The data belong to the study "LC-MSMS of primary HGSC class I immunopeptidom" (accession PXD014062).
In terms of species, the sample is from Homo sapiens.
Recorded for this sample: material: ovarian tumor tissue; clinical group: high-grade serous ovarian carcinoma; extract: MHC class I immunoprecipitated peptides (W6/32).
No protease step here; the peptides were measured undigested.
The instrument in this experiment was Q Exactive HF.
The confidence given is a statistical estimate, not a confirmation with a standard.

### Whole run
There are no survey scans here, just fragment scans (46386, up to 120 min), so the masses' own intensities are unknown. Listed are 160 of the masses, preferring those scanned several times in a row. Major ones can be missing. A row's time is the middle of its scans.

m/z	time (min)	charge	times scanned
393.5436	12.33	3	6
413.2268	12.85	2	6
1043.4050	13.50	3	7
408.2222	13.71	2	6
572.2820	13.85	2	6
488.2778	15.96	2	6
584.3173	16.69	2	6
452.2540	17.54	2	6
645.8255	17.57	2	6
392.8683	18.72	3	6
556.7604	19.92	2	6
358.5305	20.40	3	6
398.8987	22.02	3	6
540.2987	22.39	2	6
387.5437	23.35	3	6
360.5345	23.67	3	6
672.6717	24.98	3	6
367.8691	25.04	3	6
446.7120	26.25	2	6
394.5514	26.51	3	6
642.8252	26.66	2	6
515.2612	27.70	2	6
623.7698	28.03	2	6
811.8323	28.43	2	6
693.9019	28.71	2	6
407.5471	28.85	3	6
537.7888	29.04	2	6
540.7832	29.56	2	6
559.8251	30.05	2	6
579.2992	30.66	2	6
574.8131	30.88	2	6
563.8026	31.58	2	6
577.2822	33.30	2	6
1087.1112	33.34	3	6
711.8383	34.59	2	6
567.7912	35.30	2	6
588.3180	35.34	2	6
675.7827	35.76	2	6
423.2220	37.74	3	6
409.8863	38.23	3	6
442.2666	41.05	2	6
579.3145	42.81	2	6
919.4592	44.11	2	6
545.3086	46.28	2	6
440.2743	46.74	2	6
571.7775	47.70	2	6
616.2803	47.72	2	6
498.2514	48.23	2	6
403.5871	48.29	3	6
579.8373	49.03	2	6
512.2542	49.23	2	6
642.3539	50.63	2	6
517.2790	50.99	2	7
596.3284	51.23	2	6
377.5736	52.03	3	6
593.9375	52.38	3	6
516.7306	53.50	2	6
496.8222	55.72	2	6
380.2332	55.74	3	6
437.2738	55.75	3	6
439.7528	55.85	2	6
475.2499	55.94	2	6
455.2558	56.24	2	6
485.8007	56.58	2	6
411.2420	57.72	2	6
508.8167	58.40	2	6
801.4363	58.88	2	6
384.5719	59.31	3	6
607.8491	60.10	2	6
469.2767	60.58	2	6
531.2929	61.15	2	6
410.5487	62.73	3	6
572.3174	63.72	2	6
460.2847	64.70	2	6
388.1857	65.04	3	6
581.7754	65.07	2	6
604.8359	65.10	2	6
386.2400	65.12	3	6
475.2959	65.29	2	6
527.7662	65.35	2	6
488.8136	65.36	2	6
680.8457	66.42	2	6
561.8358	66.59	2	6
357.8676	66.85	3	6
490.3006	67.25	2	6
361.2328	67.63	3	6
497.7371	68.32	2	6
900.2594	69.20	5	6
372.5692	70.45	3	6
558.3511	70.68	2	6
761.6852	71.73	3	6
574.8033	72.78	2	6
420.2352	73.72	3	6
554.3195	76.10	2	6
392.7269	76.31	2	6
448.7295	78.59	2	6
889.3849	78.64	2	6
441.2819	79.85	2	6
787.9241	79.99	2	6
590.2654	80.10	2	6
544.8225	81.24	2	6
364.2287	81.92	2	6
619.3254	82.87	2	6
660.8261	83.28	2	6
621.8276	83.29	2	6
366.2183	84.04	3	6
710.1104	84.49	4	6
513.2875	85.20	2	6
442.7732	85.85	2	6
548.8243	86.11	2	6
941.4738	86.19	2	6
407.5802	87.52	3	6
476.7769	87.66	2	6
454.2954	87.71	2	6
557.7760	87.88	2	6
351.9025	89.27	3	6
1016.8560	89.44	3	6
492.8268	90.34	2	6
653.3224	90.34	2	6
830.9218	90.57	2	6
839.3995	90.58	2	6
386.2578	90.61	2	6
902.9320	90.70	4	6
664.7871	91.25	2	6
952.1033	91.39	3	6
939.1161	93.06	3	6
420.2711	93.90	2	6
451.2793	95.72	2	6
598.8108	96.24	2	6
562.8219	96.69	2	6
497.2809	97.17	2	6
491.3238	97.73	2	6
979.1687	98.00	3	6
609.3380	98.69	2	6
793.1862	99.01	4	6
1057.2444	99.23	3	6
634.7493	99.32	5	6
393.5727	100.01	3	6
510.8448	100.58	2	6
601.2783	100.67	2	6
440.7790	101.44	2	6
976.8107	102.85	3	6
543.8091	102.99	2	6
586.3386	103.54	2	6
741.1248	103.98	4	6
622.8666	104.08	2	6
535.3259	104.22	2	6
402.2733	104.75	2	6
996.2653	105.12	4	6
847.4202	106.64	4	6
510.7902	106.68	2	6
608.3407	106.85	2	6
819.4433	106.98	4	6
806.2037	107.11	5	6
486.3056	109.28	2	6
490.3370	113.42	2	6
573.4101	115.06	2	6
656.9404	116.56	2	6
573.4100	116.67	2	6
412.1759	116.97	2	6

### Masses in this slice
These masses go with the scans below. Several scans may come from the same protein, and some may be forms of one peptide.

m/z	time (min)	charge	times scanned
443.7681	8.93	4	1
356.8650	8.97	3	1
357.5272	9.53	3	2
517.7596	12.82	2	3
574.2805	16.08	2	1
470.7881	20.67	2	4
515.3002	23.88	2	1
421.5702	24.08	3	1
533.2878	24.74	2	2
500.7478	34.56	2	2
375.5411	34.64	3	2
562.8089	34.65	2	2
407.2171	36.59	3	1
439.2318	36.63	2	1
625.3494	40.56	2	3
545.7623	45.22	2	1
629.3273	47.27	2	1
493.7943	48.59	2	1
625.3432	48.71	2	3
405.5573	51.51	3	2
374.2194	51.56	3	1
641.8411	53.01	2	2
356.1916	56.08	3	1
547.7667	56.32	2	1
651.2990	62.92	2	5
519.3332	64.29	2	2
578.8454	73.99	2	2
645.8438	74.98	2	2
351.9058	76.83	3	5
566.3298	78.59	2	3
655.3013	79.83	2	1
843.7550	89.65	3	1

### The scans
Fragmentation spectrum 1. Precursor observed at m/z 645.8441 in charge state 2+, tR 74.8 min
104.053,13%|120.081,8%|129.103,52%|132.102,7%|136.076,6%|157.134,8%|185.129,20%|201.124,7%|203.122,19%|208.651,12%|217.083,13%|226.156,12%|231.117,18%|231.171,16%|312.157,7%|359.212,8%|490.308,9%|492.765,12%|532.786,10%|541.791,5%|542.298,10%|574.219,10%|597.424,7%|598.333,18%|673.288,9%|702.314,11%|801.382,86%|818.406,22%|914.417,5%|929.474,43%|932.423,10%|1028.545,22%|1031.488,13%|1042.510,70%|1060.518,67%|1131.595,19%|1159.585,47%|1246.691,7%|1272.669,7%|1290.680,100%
Ions assigned:
* 132.102 = y(1) +L
* 231.171 = y(2) +V
* 490.308 = y(4) +KM
* 226.156 = b(2) +KP
* 702.314 = b(6)
* 801.382 = b(7) +V
* 929.474 = b(8) +K
* 1060.518 = b(9) +M
* 1159.585 = b(10) +V
* 1042.510 = b(9)-H2O
* 1131.595 = a(10)
* 1290.680 = precursor
* 203.122 = internal-MV-CO
* 217.083 = internal-SE
* 231.117 = internal-MV
* 359.212 = internal-MVK
* 574.219 = internal-PSEEM
* 673.288 = internal-PSEEMV
* 104.053 = imm. M
Sequences that fit: {"KPSEEMVKMVL": "99%"}
From: Integrator complex subunit 3 (INTS3, Q68E01)

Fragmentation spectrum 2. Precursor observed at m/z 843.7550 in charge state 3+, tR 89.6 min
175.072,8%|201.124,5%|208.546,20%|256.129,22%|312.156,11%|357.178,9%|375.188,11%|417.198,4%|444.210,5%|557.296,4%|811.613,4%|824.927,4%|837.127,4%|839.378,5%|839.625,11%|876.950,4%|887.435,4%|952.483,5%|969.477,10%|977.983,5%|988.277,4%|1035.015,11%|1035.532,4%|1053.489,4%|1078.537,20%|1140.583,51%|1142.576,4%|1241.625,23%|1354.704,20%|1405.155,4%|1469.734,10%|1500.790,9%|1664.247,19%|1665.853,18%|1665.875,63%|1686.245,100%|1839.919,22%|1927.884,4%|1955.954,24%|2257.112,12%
Ions assigned:
* 887.435 = y(8)
* 444.210 = y(8)²⁺
* 1140.583 = y(10) +PR
* 1241.625 = y(11) +T
* 1354.704 = y(12) +L
* 1469.734 = y(13) +D
* 1665.853 = y(15) +PV
* 876.950 = y(16)²⁺ +S
* 1839.919 = y(17) +S
* 977.983 = y(18)²⁺ +D
* 175.072 = b(2) +SS
* 375.188 = b(4) +VT
* 824.927 = y(15)-NH3²⁺
* 969.477 = y(18)-NH3²⁺
* 256.129 = b(3)-H2O
* 357.178 = b(4)-H2O
* 557.296 = b(6)-H2O
* 312.156 = internal-PVD
* 417.198 = internal-TSLD
Sequences that fit: {"SSVTSLDSSPVDLTPRPGSHTIEF": "90%"}
From: 5'-AMP-activated protein kinase catalytic subunit alpha-1 (PRKAA1, Q13131)

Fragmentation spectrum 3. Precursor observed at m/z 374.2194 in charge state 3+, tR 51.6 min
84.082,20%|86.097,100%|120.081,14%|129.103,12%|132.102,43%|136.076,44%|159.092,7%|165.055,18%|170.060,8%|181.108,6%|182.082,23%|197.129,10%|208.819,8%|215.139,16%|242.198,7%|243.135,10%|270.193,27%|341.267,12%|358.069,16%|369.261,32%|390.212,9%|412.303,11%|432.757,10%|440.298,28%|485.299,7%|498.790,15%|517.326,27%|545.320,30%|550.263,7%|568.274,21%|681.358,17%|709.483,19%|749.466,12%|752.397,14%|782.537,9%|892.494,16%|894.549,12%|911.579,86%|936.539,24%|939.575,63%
Ions assigned:
* 182.082 = y(1) +Y
* 568.274 = y(4) +RTE
* 681.358 = y(5) +I
* 752.397 = y(6) +A
* 270.193 = b(2) +RL
* 369.261 = b(3) +V
* 440.298 = b(4) +A
* 709.483 = b(6) +IR
* 939.575 = b(8) +TE
* 550.263 = y(4)-H2O
* 242.198 = a(2)
* 341.267 = a(3)
* 412.303 = a(4)
* 911.579 = a(8)
* 86.097 = imm. L/I
* 136.076 = imm. Y
Sequences that fit: {"RLVAIRTEY": "99%"}
From: Plectin (PLEC, Q15149)

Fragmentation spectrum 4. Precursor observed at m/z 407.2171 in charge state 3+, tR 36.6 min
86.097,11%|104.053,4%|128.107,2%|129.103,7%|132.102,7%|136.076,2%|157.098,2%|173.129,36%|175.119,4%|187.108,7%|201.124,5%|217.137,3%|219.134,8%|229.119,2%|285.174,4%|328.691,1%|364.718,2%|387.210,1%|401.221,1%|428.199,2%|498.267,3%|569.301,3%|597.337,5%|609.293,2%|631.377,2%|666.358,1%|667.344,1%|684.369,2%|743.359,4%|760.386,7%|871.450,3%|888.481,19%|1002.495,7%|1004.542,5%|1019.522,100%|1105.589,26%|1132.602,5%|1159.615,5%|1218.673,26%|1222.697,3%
Ions assigned:
* 175.119 = y(1) +R
* 888.481 = y(6)
* 1019.522 = y(7) +M
* 1132.602 = y(8) +I
* 201.124 = b(2) +SI
* 760.386 = b(6)
* 871.450 = y(6)-NH3
* 1002.495 = y(7)-NH3
* 743.359 = b(6)-NH3
* 173.129 = a(2)
* 86.097 = imm. L/I
* 104.053 = imm. M
Sequences that fit: {"SIMKWNRER": "99%"}
From: NADH dehydrogenase [ubiquinone] 1 alpha subcomplex subunit 13 (NDUFA13, Q9P0J0)

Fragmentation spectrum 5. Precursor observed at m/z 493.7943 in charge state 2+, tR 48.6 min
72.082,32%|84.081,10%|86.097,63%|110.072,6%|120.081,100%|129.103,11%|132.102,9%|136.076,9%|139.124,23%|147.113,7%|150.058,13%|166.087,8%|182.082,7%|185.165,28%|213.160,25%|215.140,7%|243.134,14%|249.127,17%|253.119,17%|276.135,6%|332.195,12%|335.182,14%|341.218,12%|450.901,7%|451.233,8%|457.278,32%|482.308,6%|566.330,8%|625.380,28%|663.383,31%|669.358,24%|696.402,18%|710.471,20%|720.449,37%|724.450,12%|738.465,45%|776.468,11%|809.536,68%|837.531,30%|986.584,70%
Ions assigned:
* 150.058 = y(1) +M
* 249.127 = y(2) +V
* 625.380 = b(6)
* 738.465 = b(7) +I
* 837.531 = b(8) +V
* 720.449 = b(7)-H2O
* 710.471 = a(7)
* 809.536 = a(8)
* 986.584 = precursor
* 72.082 = imm. V
* 84.081 = imm. K-NH3
* 86.097 = imm. L/I
Sequences that fit: {"SPRVGKIVM": "90%"}
From: Aldehyde dehydrogenase family 3 member B1 (ALDH3B1, P43353) (or a close relative)

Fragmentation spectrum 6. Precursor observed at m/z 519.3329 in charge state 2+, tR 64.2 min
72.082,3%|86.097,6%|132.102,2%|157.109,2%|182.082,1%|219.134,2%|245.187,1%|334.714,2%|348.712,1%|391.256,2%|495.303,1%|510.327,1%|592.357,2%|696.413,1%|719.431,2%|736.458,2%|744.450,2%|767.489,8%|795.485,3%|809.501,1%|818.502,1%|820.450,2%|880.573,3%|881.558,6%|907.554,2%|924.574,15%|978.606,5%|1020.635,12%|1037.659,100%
Ions assigned:
* 132.102 = y(1) +L
* 881.558 = y(8)
* 736.458 = b(6)
* 767.489 = y(7)-NH3
* 719.431 = b(6)-NH3
* 818.502 = b(7)-NH3
* 510.327 = precursor-H2O²⁺
* 1037.659 = precursor
* 72.082 = imm. V
* 86.097 = imm. L/I
Sequences that fit: {"RPLNVRVAL": "90%"}
From: Disintegrin and metalloproteinase domain-containing protein 15 (ADAM15, Q13444)

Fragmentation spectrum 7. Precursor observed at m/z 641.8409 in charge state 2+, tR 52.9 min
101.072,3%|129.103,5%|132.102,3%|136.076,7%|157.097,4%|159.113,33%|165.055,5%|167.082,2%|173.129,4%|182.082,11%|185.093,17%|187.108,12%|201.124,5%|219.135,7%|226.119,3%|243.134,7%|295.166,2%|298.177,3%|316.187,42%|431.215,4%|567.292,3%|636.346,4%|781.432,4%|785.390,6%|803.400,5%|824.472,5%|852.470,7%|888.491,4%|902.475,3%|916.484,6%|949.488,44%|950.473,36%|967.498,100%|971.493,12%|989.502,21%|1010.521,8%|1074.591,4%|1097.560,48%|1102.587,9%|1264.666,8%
Ions assigned:
* 132.102 = y(1) +L
* 219.135 = y(2) +S
* 316.187 = y(3) +P
* 431.215 = y(4) +D
* 226.119 = b(2) +QP
* 781.432 = b(7)
* 852.470 = b(8) +A
* 967.498 = b(9) +D
* 201.124 = y(2)-H2O
* 298.177 = y(3)-H2O
* 636.346 = b(6)-NH3
* 949.488 = b(9)-H2O
* 950.473 = b(9)-NH3
* 567.292 = b(11)-H2O²⁺
* 101.072 = a(1)
* 824.472 = a(8)
* 157.097 = internal-PS-CO
* 167.082 = internal-PS-H2O
* 185.093 = internal-PS
Sequences that fit: {"QPRGLTQADPSL": "99%"}
From: Protein Hook homolog 2 (HOOK2, Q96ED9)
Likely co-fragmented peptide: SVSGSQRISSIY (2+), giving y(1) 182.082, b(2) 187.108, y(2) 295.166, b(9) 902.475, b(10) 989.502, y(10) 1097.560, b(11) 1102.587

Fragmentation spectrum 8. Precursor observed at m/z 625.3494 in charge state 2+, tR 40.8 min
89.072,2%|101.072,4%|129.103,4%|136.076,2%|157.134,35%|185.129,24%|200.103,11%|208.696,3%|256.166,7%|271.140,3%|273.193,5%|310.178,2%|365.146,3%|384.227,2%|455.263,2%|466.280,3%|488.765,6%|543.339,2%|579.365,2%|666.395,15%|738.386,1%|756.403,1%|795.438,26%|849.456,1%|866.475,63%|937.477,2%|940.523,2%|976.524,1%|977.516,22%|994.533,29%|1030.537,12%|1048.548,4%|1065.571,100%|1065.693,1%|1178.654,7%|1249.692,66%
Ions assigned:
* 310.178 = y(2) +YK
* 466.280 = y(3) +R
* 579.365 = y(4) +L
* 666.395 = y(5) +S
* 795.438 = y(6) +E
* 866.475 = y(7) +A
* 994.533 = y(8) +Q
* 1065.571 = y(9) +A
* 1178.654 = y(10) +I
* 185.129 = b(2) +AI
* 256.166 = b(3) +A
* 384.227 = b(4) +Q
* 455.263 = b(5) +A
* 940.523 = b(9)
* 129.103 = y(1)-H2O
* 849.456 = y(7)-NH3
* 976.524 = y(8)-H2O
* 977.516 = y(8)-NH3
* 488.765 = y(8)-H2O²⁺
* 1048.548 = y(9)-NH3
* 157.134 = a(2)
* 1249.692 = precursor
* 200.103 = internal-AQ
* 271.140 = internal-AQA
* 101.072 = imm. Q
* 136.076 = imm. Y
Sequences that fit: {"AIAQAESLRYK": "99%"}
From: Small ribosomal subunit protein uS3 (RPS3, P23396)

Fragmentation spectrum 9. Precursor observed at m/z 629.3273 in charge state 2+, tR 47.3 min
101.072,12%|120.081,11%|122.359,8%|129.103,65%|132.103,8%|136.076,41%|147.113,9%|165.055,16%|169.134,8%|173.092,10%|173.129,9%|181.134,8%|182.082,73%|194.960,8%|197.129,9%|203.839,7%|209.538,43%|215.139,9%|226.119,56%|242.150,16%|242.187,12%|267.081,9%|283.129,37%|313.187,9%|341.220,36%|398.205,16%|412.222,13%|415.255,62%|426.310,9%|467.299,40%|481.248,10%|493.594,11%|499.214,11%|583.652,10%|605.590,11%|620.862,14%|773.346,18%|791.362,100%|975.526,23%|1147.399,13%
Ions assigned:
* 182.082 = y(1) +Y
* 283.129 = y(2) +T
* 791.362 = y(7)
* 242.187 = b(2) +KL
* 467.299 = b(4) +PQ
* 975.526 = b(9)
* 773.346 = y(7)-H2O
* 101.072 = imm. Q
* 136.076 = imm. Y
Sequences that fit: {"KLPQPPEGQTY": "90%"}
From: Ubiquitin-conjugating enzyme E2 variant 2 (UBE2V2, Q15819)

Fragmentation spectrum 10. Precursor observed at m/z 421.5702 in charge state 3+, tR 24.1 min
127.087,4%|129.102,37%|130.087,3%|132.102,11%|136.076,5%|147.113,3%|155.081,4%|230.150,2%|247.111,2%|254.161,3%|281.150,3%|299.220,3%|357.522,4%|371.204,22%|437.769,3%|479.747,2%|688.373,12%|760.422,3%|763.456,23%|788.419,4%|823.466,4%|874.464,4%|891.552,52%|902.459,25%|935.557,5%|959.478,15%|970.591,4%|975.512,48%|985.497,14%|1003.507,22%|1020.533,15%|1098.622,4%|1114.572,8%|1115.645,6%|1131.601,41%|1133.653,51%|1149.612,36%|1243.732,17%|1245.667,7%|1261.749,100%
Ions assigned:
* 132.102 = y(1) +L
* 254.161 = b(2) +RP
* 788.419 = b(6)
* 902.459 = b(7) +N
* 1003.507 = b(8) +T
* 1131.601 = b(9) +K
* 985.497 = b(8)-H2O
* 1114.572 = b(9)-NH3
* 760.422 = a(6)
* 874.464 = a(7)
* 975.512 = a(8)
* 136.076 = imm. Y
Sequences that fit: {"RPRSQYNTKL": "95%"}
From: SLIT-ROBO Rho GTPase-activating protein 1 (SRGAP1, Q7Z6B7)

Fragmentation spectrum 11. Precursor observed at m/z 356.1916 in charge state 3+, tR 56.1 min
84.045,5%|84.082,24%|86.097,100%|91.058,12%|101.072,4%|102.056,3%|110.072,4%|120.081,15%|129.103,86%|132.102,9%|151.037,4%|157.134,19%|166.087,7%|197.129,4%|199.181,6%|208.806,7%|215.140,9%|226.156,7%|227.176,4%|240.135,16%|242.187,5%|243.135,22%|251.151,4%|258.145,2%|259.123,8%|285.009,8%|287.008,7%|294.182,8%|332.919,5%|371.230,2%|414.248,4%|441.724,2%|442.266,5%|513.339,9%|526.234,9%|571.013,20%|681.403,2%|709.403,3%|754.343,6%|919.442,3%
Ions assigned:
* 166.087 = y(1) +F
* 294.182 = y(2) +K
* 526.234 = y(4) +CE
* 754.343 = y(6) +EV
* 441.724 = y(7)²⁺ +K
* 442.266 = b(4)
* 157.134 = a(2)
* 371.230 = internal-LKE
* 84.045 = imm. E-H2O
* 84.082 = imm. K-NH3
* 86.097 = imm. L/I
* 102.056 = imm. E
* 120.081 = imm. F
Sequences that fit: {"ALKEVCEKF": "99%"}
From: 5'-AMP-activated protein kinase catalytic subunit alpha-1 (PRKAA1, Q13131)

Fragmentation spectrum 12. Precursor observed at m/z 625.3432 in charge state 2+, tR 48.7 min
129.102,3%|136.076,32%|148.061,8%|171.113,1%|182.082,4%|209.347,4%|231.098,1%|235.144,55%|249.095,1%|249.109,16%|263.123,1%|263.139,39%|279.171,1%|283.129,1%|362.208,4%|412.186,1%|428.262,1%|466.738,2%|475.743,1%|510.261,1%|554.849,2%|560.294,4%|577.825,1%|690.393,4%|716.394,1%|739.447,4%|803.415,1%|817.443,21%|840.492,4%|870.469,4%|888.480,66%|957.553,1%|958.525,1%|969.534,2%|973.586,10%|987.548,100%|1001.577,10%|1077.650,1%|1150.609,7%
Ions assigned:
* 148.061 = y(1) +E
* 249.109 = y(2) +T
* 560.294 = y(5) +PTI
* 716.394 = y(6) +R
* 817.443 = y(7) +T
* 987.548 = y(9) +VA
* 1150.609 = y(10) +Y
* 263.139 = b(2) +VY
* 362.208 = b(3) +V
* 690.393 = b(6) +ATR
* 1001.577 = b(9) +PTI
* 231.098 = y(2)-H2O
* 969.534 = y(9)-H2O
* 235.144 = a(2)
* 973.586 = a(9)
* 171.113 = internal-VA
* 428.262 = internal-VATR
* 136.076 = imm. Y
Sequences that fit: {"VYVATRPTITE": "99%"}
From: Single-pass membrane and coiled-coil domain-containing protein 4 (SMCO4, Q9NRQ5)

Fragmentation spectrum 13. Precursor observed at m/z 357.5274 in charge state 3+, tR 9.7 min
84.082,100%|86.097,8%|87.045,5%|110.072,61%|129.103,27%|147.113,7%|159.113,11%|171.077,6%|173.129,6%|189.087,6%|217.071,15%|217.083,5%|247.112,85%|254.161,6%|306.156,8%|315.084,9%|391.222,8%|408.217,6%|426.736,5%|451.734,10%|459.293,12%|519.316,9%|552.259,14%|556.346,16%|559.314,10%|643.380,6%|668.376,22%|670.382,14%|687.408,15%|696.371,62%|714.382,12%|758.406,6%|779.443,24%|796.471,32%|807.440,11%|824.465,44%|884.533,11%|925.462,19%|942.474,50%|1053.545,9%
Ions assigned:
* 247.112 = y(2) +PM
* 552.259 = y(5) +PAH
* 942.474 = y(8) +PRH
* 519.316 = b(4)
* 687.408 = b(6) +PA
* 824.465 = b(7) +H
* 670.382 = b(6)-NH3
* 807.440 = b(7)-NH3
* 796.471 = a(7)
* 254.161 = internal-PR
* 306.156 = internal-HPA
* 391.222 = internal-PRH
* 559.314 = internal-PRHPA
* 696.371 = internal-PRHPAH
* 84.082 = imm. K-NH3
* 110.072 = imm. H
Sequences that fit: {"KPRHPAHPM": "99%"}
From: Plectin (PLEC, Q15149)

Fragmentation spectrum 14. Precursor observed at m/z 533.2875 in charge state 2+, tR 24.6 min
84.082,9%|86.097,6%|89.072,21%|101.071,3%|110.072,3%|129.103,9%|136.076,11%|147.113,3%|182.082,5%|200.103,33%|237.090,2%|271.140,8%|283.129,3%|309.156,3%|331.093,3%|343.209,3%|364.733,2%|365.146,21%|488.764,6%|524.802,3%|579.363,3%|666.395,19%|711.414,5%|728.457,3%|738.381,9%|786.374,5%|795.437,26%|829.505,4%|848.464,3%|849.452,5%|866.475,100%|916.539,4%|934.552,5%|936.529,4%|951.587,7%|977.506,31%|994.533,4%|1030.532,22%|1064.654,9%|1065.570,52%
Compared with scan 8, the neutral mass is about 184.12 Da lighter. The peaks in common include that scan's y(4), y(5), y(6), y(7) and y(8). Moved by the same mass: that scan's b(4) to 200.103 (b(2) here), b(5) to 271.140 (b(3) here).
Ions assigned:
* 147.113 = y(1) +K
* 579.363 = y(4) +LRY
* 666.395 = y(5) +S
* 795.437 = y(6) +E
* 866.475 = y(7) +A
* 994.533 = y(8) +Q
* 200.103 = b(2) +AQ
* 271.140 = b(3) +A
* 129.103 = y(1)-H2O
* 848.464 = y(7)-H2O
* 849.452 = y(7)-NH3
* 977.506 = y(8)-NH3
* 488.764 = y(8)-H2O²⁺
* 1065.570 = precursor
* 84.082 = imm. K-NH3
* 86.097 = imm. L/I
* 101.071 = imm. Q
* 136.076 = imm. Y
Sequences that fit: {"AQAESLRYK": "99%"}
From: Small ribosomal subunit protein uS3 (RPS3, P23396)

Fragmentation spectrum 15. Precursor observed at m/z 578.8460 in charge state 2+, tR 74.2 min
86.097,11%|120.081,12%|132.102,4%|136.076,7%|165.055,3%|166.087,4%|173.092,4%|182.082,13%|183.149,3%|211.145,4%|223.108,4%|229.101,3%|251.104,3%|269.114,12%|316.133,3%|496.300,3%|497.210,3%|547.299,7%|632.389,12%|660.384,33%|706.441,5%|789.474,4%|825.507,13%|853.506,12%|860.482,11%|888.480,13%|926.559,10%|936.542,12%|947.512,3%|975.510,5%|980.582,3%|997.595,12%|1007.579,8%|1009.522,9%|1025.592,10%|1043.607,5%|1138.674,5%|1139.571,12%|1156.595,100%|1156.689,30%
Ions assigned:
* 132.102 = y(1) +L
* 496.300 = b(4)
* 706.441 = b(6) +PL
* 853.506 = b(7) +F
* 1025.592 = b(9) +TA
* 936.542 = b(8)-H2O
* 1007.579 = b(9)-H2O
* 825.507 = a(7)
* 997.595 = a(9)
* 1156.689 = precursor
* 86.097 = imm. L/I
* 120.081 = imm. F
Sequences that fit: {"RPNKPLFTAL": "99%"}
From: NAD(P)H-hydrate epimerase (NAXE, Q8NCW5)
Likely co-fragmented peptide: RQVYLPMSY (2+), giving y(1) 182.082, y(2) 269.114, y(4) 497.210, b(4) 547.299, b(5) 660.384, b(7) 888.480, b(8) 975.510

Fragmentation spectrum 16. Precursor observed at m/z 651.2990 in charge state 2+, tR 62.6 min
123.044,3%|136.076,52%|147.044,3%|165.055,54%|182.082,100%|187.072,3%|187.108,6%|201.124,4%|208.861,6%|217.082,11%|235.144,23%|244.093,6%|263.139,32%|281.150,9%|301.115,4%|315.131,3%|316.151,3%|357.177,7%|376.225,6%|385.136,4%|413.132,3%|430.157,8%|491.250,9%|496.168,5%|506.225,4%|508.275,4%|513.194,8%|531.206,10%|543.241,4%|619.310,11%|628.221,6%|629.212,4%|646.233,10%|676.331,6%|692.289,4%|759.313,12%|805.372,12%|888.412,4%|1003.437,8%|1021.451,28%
Ions assigned:
* 182.082 = y(1) +Y
* 281.150 = y(2) +V
* 263.139 = b(2) +YV
* 376.225 = b(3) +I
* 491.250 = b(4) +D
* 619.310 = b(5) +Q
* 676.331 = b(6) +G
* 805.372 = b(7) +E
* 1021.451 = b(9) +TD
* 888.412 = b(8)-H2O
* 1003.437 = b(9)-H2O
* 235.144 = a(2)
* 187.072 = internal-GE
* 217.082 = internal-TD
* 244.093 = internal-DQ
* 301.115 = internal-DQG
* 315.131 = internal-QGE
* 316.151 = internal-TDV
* 357.177 = internal-IDQ
* 430.157 = internal-DQGE
* 136.076 = imm. Y
Sequences that fit: {"YVIDQGETDVY": "99%"}
From: cAMP-dependent protein kinase type I-alpha regulatory subunit (PRKAR1A, P10644)

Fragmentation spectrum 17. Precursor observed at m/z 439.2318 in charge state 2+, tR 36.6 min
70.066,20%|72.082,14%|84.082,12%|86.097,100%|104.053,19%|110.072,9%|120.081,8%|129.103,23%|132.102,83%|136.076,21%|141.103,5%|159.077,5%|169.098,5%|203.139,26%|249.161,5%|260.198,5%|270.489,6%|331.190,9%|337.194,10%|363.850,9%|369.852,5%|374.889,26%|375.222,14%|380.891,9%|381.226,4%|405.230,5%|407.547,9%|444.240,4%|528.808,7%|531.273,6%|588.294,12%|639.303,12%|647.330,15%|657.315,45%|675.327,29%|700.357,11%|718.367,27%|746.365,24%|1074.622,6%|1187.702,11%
Ions assigned:
* 132.102 = y(1) +L
* 203.139 = y(2) +A
* 444.240 = b(4)
* 531.273 = b(5) +S
* 588.294 = b(6) +G
* 675.327 = b(7) +S
* 746.365 = b(8) +A
* 657.315 = b(7)-H2O
* 647.330 = a(7)
* 718.367 = a(8)
* 159.077 = internal-SA
* 72.082 = imm. V
* 86.097 = imm. L/I
* 104.053 = imm. M
Sequences that fit: {"RVMGSGSAL": "98%"}
From: Sedoheptulokinase (SHPK, Q9UHJ6)

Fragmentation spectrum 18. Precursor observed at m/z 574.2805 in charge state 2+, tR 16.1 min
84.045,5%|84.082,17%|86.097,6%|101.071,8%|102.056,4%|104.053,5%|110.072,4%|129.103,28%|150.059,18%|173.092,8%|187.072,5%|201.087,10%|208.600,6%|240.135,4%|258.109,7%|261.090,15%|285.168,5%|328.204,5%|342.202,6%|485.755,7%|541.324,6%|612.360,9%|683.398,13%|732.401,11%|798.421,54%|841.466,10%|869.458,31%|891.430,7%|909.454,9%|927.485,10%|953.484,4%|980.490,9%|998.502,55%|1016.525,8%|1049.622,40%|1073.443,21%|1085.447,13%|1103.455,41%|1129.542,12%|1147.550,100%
Ions assigned:
* 150.059 = y(1) +M
* 285.168 = b(2) +RQ
* 541.324 = b(4) +KQ
* 612.360 = b(5) +A
* 683.398 = b(6) +A
* 342.202 = b(6)²⁺
* 798.421 = b(7) +D
* 869.458 = b(8) +A
* 998.502 = b(9) +E
* 261.090 = y(2)-H2O
* 980.490 = b(9)-H2O
* 841.466 = a(8)
* 1147.550 = precursor
* 258.109 = internal-AAD
* 84.045 = imm. E-H2O
* 84.082 = imm. K-NH3
* 101.071 = imm. Q
* 102.056 = imm. E
* 104.053 = imm. M
Sequences that fit: {"RQKQAADAEM": "99%"}
From: Plectin (PLEC, Q15149)

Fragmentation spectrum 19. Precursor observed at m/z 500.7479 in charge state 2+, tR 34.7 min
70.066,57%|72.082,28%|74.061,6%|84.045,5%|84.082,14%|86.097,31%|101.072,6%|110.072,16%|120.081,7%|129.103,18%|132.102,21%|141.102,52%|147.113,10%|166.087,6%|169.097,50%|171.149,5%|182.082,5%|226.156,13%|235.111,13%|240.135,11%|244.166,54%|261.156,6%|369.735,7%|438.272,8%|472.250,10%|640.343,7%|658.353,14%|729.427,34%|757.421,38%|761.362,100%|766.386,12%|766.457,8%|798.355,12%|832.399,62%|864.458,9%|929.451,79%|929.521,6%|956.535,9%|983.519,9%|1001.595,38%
Ions assigned:
* 132.102 = y(1) +L
* 235.111 = y(2) +C
* 761.362 = y(7)
* 832.399 = y(8) +A
* 929.451 = y(9) +P
* 169.097 = b(2) +AP
* 240.135 = b(3) +A
* 766.386 = b(8)
* 141.102 = a(2)
* 70.066 = imm. P
* 84.045 = imm. E-H2O
* 86.097 = imm. L/I
Sequences that fit: {"APAPRSGECL": "99%"}
From: ER membrane protein complex subunit 9 (EMC9, Q9Y3B6)

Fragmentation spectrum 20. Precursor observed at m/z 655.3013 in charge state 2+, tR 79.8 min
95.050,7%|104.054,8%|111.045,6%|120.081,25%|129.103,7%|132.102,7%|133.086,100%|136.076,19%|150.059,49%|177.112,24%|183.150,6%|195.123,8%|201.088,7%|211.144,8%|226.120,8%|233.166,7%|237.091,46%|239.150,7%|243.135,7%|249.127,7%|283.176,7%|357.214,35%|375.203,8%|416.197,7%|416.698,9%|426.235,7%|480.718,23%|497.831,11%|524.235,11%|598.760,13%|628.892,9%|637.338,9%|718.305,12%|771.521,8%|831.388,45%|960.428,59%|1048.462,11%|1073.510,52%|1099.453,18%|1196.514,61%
Ions assigned:
* 150.059 = y(1) +M
* 237.091 = y(2) +S
* 1099.453 = y(9)
* 1196.514 = y(10) +P
* 598.760 = y(10)²⁺
* 211.144 = b(2) +IP
* 831.388 = b(7)
* 416.197 = b(7)²⁺
* 1073.510 = b(9) +LE
* 183.150 = a(2)
* 243.135 = internal-LE
* 718.305 = internal-PMDRSM
* 104.054 = imm. M
Sequences that fit: {"IPMDRSMLESM": "60%", "IPMDRSMELSM": "40%"}
From: Zinc finger MYM-type protein 3 (ZMYM3, Q14202), if the peptide is right

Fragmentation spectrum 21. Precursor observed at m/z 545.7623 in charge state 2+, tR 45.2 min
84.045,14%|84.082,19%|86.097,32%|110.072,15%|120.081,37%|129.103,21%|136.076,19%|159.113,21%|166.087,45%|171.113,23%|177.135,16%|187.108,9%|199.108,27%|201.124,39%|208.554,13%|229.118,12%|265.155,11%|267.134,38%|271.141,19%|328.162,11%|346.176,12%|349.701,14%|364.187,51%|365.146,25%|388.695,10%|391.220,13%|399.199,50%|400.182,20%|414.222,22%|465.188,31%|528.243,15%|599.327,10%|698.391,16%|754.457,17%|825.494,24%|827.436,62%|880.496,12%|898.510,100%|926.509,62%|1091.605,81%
Ions assigned:
* 166.087 = y(1) +F
* 267.134 = y(2) +T
* 364.187 = y(3) +P
* 271.141 = b(3) +AQA
* 400.182 = b(4) +E
* 346.176 = y(3)-H2O
* 328.162 = internal-AQQ
* 84.045 = imm. E-H2O
* 120.081 = imm. F
Sequences that fit: {"AQAEAQQPTF": "99%"}
From: Plectin (PLEC, Q15149)
Likely co-fragmented peptide: GQRKEVEVF (2+), giving y(2) 265.155, b(5) 599.327, b(6) 698.391, b(7) 827.436, b(8) 926.509

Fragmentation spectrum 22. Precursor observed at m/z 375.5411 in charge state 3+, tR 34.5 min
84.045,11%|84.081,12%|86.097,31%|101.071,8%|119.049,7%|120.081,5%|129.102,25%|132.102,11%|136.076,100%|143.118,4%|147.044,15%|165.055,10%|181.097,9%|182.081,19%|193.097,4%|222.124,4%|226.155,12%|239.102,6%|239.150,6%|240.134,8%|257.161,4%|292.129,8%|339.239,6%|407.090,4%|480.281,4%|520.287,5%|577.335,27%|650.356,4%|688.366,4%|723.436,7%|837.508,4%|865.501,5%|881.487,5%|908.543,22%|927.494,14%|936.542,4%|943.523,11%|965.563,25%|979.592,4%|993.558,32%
Ions assigned:
* 182.081 = y(1) +Y
* 239.102 = y(2) +G
* 480.281 = y(4) +KI
* 577.335 = y(5) +P
* 292.129 = b(2) +YQ
* 688.366 = y(6)-NH3
* 226.155 = internal-PK
* 257.161 = internal-QK
* 339.239 = internal-PKI
* 84.045 = imm. Q-NH3
* 84.081 = imm. K-NH3
* 86.097 = imm. L/I
* 101.071 = imm. Q
* 136.076 = imm. Y
Sequences that fit: {"YQKQPKIGY": "99%"}
From: Integrator complex subunit 3 (INTS3, Q68E01)

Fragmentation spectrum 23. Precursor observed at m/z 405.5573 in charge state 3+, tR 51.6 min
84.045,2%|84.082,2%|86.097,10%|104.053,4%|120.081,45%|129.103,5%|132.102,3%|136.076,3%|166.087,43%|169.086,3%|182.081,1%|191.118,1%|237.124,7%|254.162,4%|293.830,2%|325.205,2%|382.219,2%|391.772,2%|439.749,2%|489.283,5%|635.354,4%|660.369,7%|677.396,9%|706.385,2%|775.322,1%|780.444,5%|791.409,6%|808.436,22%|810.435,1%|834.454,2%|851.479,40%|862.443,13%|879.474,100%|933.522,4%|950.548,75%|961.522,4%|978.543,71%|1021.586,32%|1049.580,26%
Ions assigned:
* 166.087 = y(1) +F
* 237.124 = y(2) +A
* 677.396 = b(5)
* 808.436 = b(6) +M
* 879.474 = b(7) +A
* 978.543 = b(8) +V
* 1049.580 = b(9) +A
* 660.369 = b(5)-NH3
* 791.409 = b(6)-NH3
* 862.443 = b(7)-NH3
* 961.522 = b(8)-NH3
* 780.444 = a(6)
* 851.479 = a(7)
* 950.548 = a(8)
* 1021.586 = a(9)
* 86.097 = imm. L/I
* 104.053 = imm. M
* 120.081 = imm. F
Sequences that fit: {"RLRNHMAVAF": "99%"}
From: Cytochrome c oxidase subunit 6C (COX6C, P09669)

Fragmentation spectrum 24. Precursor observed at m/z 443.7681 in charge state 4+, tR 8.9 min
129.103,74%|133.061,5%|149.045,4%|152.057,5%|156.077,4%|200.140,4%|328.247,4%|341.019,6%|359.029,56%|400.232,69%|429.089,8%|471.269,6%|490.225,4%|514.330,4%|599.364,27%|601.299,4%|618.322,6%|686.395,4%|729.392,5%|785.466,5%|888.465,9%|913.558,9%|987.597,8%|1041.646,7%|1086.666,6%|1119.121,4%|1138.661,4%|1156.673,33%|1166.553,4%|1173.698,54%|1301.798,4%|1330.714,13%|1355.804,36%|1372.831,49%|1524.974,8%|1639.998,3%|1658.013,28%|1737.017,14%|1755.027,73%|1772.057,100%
Ions assigned:
* 133.061 = y(1) +N
* 490.225 = y(4) +NKD
* 618.322 = y(5) +K
* 987.597 = y(8) +KIK
* 1086.666 = y(9) +V
* 1173.698 = y(10) +S
* 1301.798 = y(11) +K
* 1372.831 = y(12) +A
* 400.232 = b(3) +RKD
* 471.269 = b(4) +A
* 599.364 = b(5) +K
* 686.395 = b(6) +S
* 785.466 = b(7) +V
* 913.558 = b(8) +K
* 1524.974 = b(13)
* 1639.998 = b(14) +D
* 601.299 = y(5)-NH3
* 729.392 = y(6)-NH3
* 1156.673 = y(10)-NH3
* 1355.804 = y(12)-NH3
* 1772.057 = precursor
* 200.140 = internal-AK
Sequences that fit: {"RKDAKSVKIKKNKDN": "99%"}
From: Large ribosomal subunit protein eL38 (RPL38, P63173)

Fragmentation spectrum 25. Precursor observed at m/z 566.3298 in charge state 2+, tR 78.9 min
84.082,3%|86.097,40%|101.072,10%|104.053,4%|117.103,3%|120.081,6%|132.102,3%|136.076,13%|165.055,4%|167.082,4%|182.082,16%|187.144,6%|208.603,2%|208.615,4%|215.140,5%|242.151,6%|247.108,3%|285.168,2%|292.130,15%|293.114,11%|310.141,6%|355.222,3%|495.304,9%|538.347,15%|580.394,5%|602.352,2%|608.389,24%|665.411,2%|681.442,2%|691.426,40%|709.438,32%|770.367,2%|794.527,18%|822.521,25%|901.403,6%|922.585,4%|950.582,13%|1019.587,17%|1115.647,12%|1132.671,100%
Ions assigned:
* 182.082 = y(1) +Y
* 310.141 = y(2) +Q
* 285.168 = b(2) +RQ
* 495.304 = b(4) +PL
* 608.389 = b(5) +I
* 709.438 = b(6) +T
* 355.222 = b(6)²⁺
* 822.521 = b(7) +L
* 950.582 = b(8) +Q
* 292.130 = y(2)-H2O
* 293.114 = y(2)-NH3
* 691.426 = b(6)-H2O
* 580.394 = a(5)
* 681.442 = a(6)
* 794.527 = a(7)
* 922.585 = a(8)
* 187.144 = internal-IT-CO
* 215.140 = internal-IT
* 242.151 = internal-LQ
* 86.097 = imm. L/I
* 101.072 = imm. Q
* 136.076 = imm. Y
Sequences that fit: {"RQPLITLQY": "99%"}
From: Vacuole membrane protein 1 (VMP1, Q96GC9)

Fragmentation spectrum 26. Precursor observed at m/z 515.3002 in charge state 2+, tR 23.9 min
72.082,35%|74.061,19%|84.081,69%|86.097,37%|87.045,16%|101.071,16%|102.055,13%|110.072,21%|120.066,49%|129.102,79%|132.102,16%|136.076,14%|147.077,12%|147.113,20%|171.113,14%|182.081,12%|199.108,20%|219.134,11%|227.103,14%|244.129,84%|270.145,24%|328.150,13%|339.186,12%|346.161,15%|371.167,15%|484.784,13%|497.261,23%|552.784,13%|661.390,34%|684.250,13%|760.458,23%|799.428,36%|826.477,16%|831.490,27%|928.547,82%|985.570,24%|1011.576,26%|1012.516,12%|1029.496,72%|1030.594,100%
Ions assigned:
* 132.102 = y(1) +L
* 661.390 = y(5)
* 760.458 = y(6) +V
* 831.490 = y(7) +A
* 928.547 = y(8) +P
* 199.108 = b(2) +TP
* 270.145 = b(3) +A
* 799.428 = b(7)
* 74.061 = a(1)
* 171.113 = a(2)
* 72.082 = imm. V
* 86.097 = imm. L/I
* 110.072 = imm. H
Sequences that fit: {"TPAVHRHVL": "99%"}
From: Glutathione synthetase (GSS, P48637)

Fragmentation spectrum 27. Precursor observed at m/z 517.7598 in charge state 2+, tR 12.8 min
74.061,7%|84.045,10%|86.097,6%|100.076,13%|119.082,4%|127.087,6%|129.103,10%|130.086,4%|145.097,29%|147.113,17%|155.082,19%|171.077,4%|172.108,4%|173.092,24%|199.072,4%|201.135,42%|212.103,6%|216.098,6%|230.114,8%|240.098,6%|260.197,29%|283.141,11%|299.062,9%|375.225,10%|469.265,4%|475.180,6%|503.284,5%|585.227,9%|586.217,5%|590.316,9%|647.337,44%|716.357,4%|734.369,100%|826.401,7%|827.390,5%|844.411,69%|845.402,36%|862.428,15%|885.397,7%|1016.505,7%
Ions assigned:
* 147.113 = y(1) +K
* 260.197 = y(2) +L
* 375.225 = y(3) +D
* 503.284 = y(4) +Q
* 590.316 = y(5) +S
* 647.337 = y(6) +G
* 734.369 = y(7) +S
* 862.428 = y(8) +Q
* 173.092 = b(2) +AT
* 129.103 = y(1)-H2O
* 130.086 = y(1)-NH3
* 716.357 = y(7)-H2O
* 844.411 = y(8)-H2O
* 845.402 = y(8)-NH3
* 155.082 = b(2)-H2O
* 283.141 = b(3)-H2O
* 145.097 = a(2)
* 212.103 = internal-TQ-H2O
* 216.098 = internal-QS
* 230.114 = internal-TQ
* 74.061 = imm. T
* 84.045 = imm. Q-NH3
* 86.097 = imm. L/I
Sequences that fit: {"ATQSGSQDLK": "99%"}
From: Early growth response protein 1 (EGR1, P18146)

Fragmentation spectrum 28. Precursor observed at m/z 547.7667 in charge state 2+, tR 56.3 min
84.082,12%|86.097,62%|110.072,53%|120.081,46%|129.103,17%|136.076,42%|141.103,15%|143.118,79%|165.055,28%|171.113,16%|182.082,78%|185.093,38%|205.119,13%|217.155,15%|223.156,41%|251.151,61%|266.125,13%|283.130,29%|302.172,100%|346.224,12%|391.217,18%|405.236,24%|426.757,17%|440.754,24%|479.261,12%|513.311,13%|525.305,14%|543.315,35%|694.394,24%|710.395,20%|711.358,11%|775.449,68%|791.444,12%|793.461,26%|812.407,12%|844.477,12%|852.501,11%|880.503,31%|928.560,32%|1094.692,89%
Ions assigned:
* 182.082 = y(1) +Y
* 283.130 = y(2) +T
* 171.113 = b(2) +GL
* 711.358 = b(6)
* 812.407 = b(7) +T
* 143.118 = a(2)
* 86.097 = imm. L/I
* 110.072 = imm. H
* 120.081 = imm. F
* 136.076 = imm. Y
Sequences that fit: {"GLFQHQTTY": "99%"}
From: Zinc finger protein 304 (ZNF304, Q9HCX3)
Likely co-fragmented peptide: HLLDSKVPSV (2+), giving y(2) 205.119, b(2) 251.151, y(3) 302.172, b(4) 479.261, b(6) 694.394, b(7) 793.461, y(8) 844.477

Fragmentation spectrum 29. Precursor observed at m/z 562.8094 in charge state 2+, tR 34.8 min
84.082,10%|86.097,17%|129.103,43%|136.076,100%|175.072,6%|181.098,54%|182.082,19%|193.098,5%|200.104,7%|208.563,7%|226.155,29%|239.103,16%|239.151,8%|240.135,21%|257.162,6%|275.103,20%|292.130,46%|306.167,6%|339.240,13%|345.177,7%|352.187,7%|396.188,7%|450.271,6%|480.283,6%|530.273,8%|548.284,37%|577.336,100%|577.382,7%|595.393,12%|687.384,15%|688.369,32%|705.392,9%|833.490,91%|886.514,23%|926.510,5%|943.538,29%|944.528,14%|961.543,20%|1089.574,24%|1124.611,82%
Same neutral mass as scan 22, at another charge and at about the same time. The peaks in common include scan 22's b(2), y(1), y(2), y(4) and y(5).
Ions assigned:
* 182.082 = y(1) +Y
* 239.103 = y(2) +G
* 352.187 = y(3) +I
* 480.283 = y(4) +K
* 577.336 = y(5) +P
* 705.392 = y(6) +Q
* 833.490 = y(7) +K
* 961.543 = y(8) +Q
* 292.130 = b(2) +YQ
* 548.284 = b(4) +KQ
* 886.514 = b(7) +PKI
* 943.538 = b(8) +G
* 688.369 = y(6)-NH3
* 944.528 = y(8)-NH3
* 275.103 = b(2)-NH3
* 530.273 = b(4)-H2O
* 926.510 = b(8)-NH3
* 1124.611 = precursor
* 226.155 = internal-PK
* 257.162 = internal-QK
* 339.240 = internal-PKI
* 84.082 = imm. K-NH3
* 86.097 = imm. L/I
* 136.076 = imm. Y
Sequences that fit: {"YQKQPKIGY": "99%"}
From: Integrator complex subunit 3 (INTS3, Q68E01)

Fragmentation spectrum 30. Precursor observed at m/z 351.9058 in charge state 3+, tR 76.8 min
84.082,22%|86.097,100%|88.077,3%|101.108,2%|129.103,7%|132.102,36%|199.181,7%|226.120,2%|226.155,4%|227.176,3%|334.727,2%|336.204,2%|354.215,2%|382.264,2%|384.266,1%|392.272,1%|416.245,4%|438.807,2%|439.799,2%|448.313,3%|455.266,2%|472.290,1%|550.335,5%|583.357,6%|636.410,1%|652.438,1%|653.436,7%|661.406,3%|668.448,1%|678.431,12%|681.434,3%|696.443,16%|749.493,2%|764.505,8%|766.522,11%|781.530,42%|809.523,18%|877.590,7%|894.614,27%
Ions assigned:
* 132.102 = y(1) +L
* 226.155 = b(2) +KP
* 354.215 = b(3) +Q
* 455.266 = b(4) +T
* 583.357 = b(5) +K
* 696.443 = b(6) +L
* 809.523 = b(7) +L
* 227.176 = y(2)-H2O
* 336.204 = b(3)-H2O
* 678.431 = b(6)-H2O
* 101.108 = a(1)
* 668.448 = a(6)
* 781.530 = a(7)
* 226.120 = internal-PQ
* 681.434 = internal-PQTKLL
* 84.082 = imm. K-NH3
* 86.097 = imm. L/I
Sequences that fit: {"KPQTKLLIL": "99%"}
From: Transcription factor 12 (TCF12, Q99081) (or a close relative)

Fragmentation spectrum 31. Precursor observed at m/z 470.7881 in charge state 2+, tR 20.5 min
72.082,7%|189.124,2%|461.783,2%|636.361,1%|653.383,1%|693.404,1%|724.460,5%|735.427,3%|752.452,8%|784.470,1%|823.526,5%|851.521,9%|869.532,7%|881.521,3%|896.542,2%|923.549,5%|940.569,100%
Ions assigned:
* 189.124 = y(2) +VA
* 784.470 = y(8)
* 653.383 = b(6)
* 752.452 = b(7) +V
* 851.521 = b(8) +V
* 636.361 = b(6)-NH3
* 735.427 = b(7)-NH3
* 724.460 = a(7)
* 823.526 = a(8)
* 461.783 = precursor-H2O²⁺
* 940.569 = precursor
* 72.082 = imm. V
Sequences that fit: {"RPRAATVVA": "99%"}
From: cAMP-dependent protein kinase type I-alpha regulatory subunit (PRKAR1A, P10644) (or a close relative)

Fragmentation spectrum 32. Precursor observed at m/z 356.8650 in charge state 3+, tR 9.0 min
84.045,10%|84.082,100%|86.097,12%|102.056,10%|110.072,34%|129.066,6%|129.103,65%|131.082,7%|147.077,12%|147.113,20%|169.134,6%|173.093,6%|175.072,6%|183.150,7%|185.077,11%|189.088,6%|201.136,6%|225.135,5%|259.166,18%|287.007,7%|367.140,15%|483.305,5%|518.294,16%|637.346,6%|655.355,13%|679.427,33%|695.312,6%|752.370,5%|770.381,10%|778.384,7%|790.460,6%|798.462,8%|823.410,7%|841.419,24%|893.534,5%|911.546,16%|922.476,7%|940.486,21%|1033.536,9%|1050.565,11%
Ions assigned:
* 147.113 = y(1) +K
* 518.294 = y(5)
* 655.355 = y(6) +H
* 770.381 = y(7) +D
* 841.419 = y(8) +A
* 940.486 = y(9) +V
* 823.410 = b(8)
* 922.476 = b(9) +V
* 129.103 = y(1)-H2O
* 637.346 = y(6)-H2O
* 752.370 = y(7)-H2O
* 84.045 = imm. Q-NH3
* 84.082 = imm. K-NH3
* 110.072 = imm. H
Sequences that fit: {"KVADHSGQVK": "99%"}
From: COMM domain-containing protein 6 (COMMD6, Q7Z4G1)

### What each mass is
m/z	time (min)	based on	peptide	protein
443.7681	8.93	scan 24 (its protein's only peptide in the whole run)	RKDAKSVKIKKNKDN	RPL38 (rests on one peptide)
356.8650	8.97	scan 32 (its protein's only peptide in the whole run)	KVADHSGQVK	COMMD6 (rests on one peptide)
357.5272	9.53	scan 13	KPRHPAHPM	PLEC
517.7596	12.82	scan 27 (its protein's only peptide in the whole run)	ATQSGSQDLK	EGR1 (rests on one peptide)
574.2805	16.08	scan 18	RQKQAADAEM	PLEC
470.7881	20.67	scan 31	RPRAATVVA	PRKAR1A (or a close relative)
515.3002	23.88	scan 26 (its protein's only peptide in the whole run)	TPAVHRHVL	GSS (rests on one peptide)
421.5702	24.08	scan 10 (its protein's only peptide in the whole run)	RPRSQYNTKL	SRGAP1 (rests on one peptide)
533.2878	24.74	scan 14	AQAESLRYK	RPS3
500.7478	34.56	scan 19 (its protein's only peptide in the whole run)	APAPRSGECL	EMC9 (rests on one peptide)
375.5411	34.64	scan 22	YQKQPKIGY	INTS3
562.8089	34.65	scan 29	YQKQPKIGY	INTS3
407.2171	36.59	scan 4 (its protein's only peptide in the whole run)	SIMKWNRER	NDUFA13 (rests on one peptide)
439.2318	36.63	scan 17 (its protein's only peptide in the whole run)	RVMGSGSAL	SHPK (rests on one peptide)
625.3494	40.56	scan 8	AIAQAESLRYK	RPS3
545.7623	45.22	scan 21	AQAEAQQPTF	PLEC
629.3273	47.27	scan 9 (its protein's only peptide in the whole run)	KLPQPPEGQTY	UBE2V2 (rests on one peptide)
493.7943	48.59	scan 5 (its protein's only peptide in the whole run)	SPRVGKIVM	ALDH3B1 (or a close relative) (rests on one peptide)
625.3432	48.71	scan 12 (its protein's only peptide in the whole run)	VYVATRPTITE	SMCO4 (rests on one peptide)
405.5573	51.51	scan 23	RLRNHMAVAF	COX6C
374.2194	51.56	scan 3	RLVAIRTEY	PLEC
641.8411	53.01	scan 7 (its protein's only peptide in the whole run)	QPRGLTQADPSL	HOOK2 (rests on one peptide)
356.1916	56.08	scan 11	ALKEVCEKF	PRKAA1
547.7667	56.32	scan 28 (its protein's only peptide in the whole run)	GLFQHQTTY	ZNF304 (rests on one peptide)
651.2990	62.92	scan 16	YVIDQGETDVY	PRKAR1A
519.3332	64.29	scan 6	RPLNVRVAL	ADAM15
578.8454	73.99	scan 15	RPNKPLFTAL	NAXE
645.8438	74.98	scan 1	KPSEEMVKMVL	INTS3
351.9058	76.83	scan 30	KPQTKLLIL	TCF12 (or a close relative)
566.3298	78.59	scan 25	RQPLITLQY	VMP1
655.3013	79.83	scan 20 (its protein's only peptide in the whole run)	IPMDRSMLESM (uncertain)	ZMYM3, if the peptide is right (rests on one peptide)
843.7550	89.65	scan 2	SSVTSLDSSPVDLTPRPGSHTIEF	PRKAA1

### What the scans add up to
- Scans 1, 22 and 29: 2 peptides of Integrator complex subunit 3 (INTS3, Q68E01). These scans cover residues 681-689 and 852-862 of its 1043 residues.
- Scans 2 and 11: 2 peptides of 5'-AMP-activated protein kinase catalytic subunit alpha-1 (PRKAA1, Q13131). These scans cover residues 303-311 and 523-546 of its 559 residues.
- Scans 3, 13, 18 and 21: 4 peptides of Plectin (PLEC, Q15149). These scans cover residues 617-625, 932-940, 1274-1283 and 2295-2304 of its 4684 residues.
- Scans 8 and 14: 2 peptides of Small ribosomal subunit protein uS3 (RPS3, P23396). These scans cover residues 98-108 of its 243 residues.
- Scans 16 and 31: 2 peptides of cAMP-dependent protein kinase type I-alpha regulatory subunit (PRKAR1A, P10644). These scans cover residues 175-185 and 333-341 of its 381 residues. 1 of the peptides could also come from a close relative.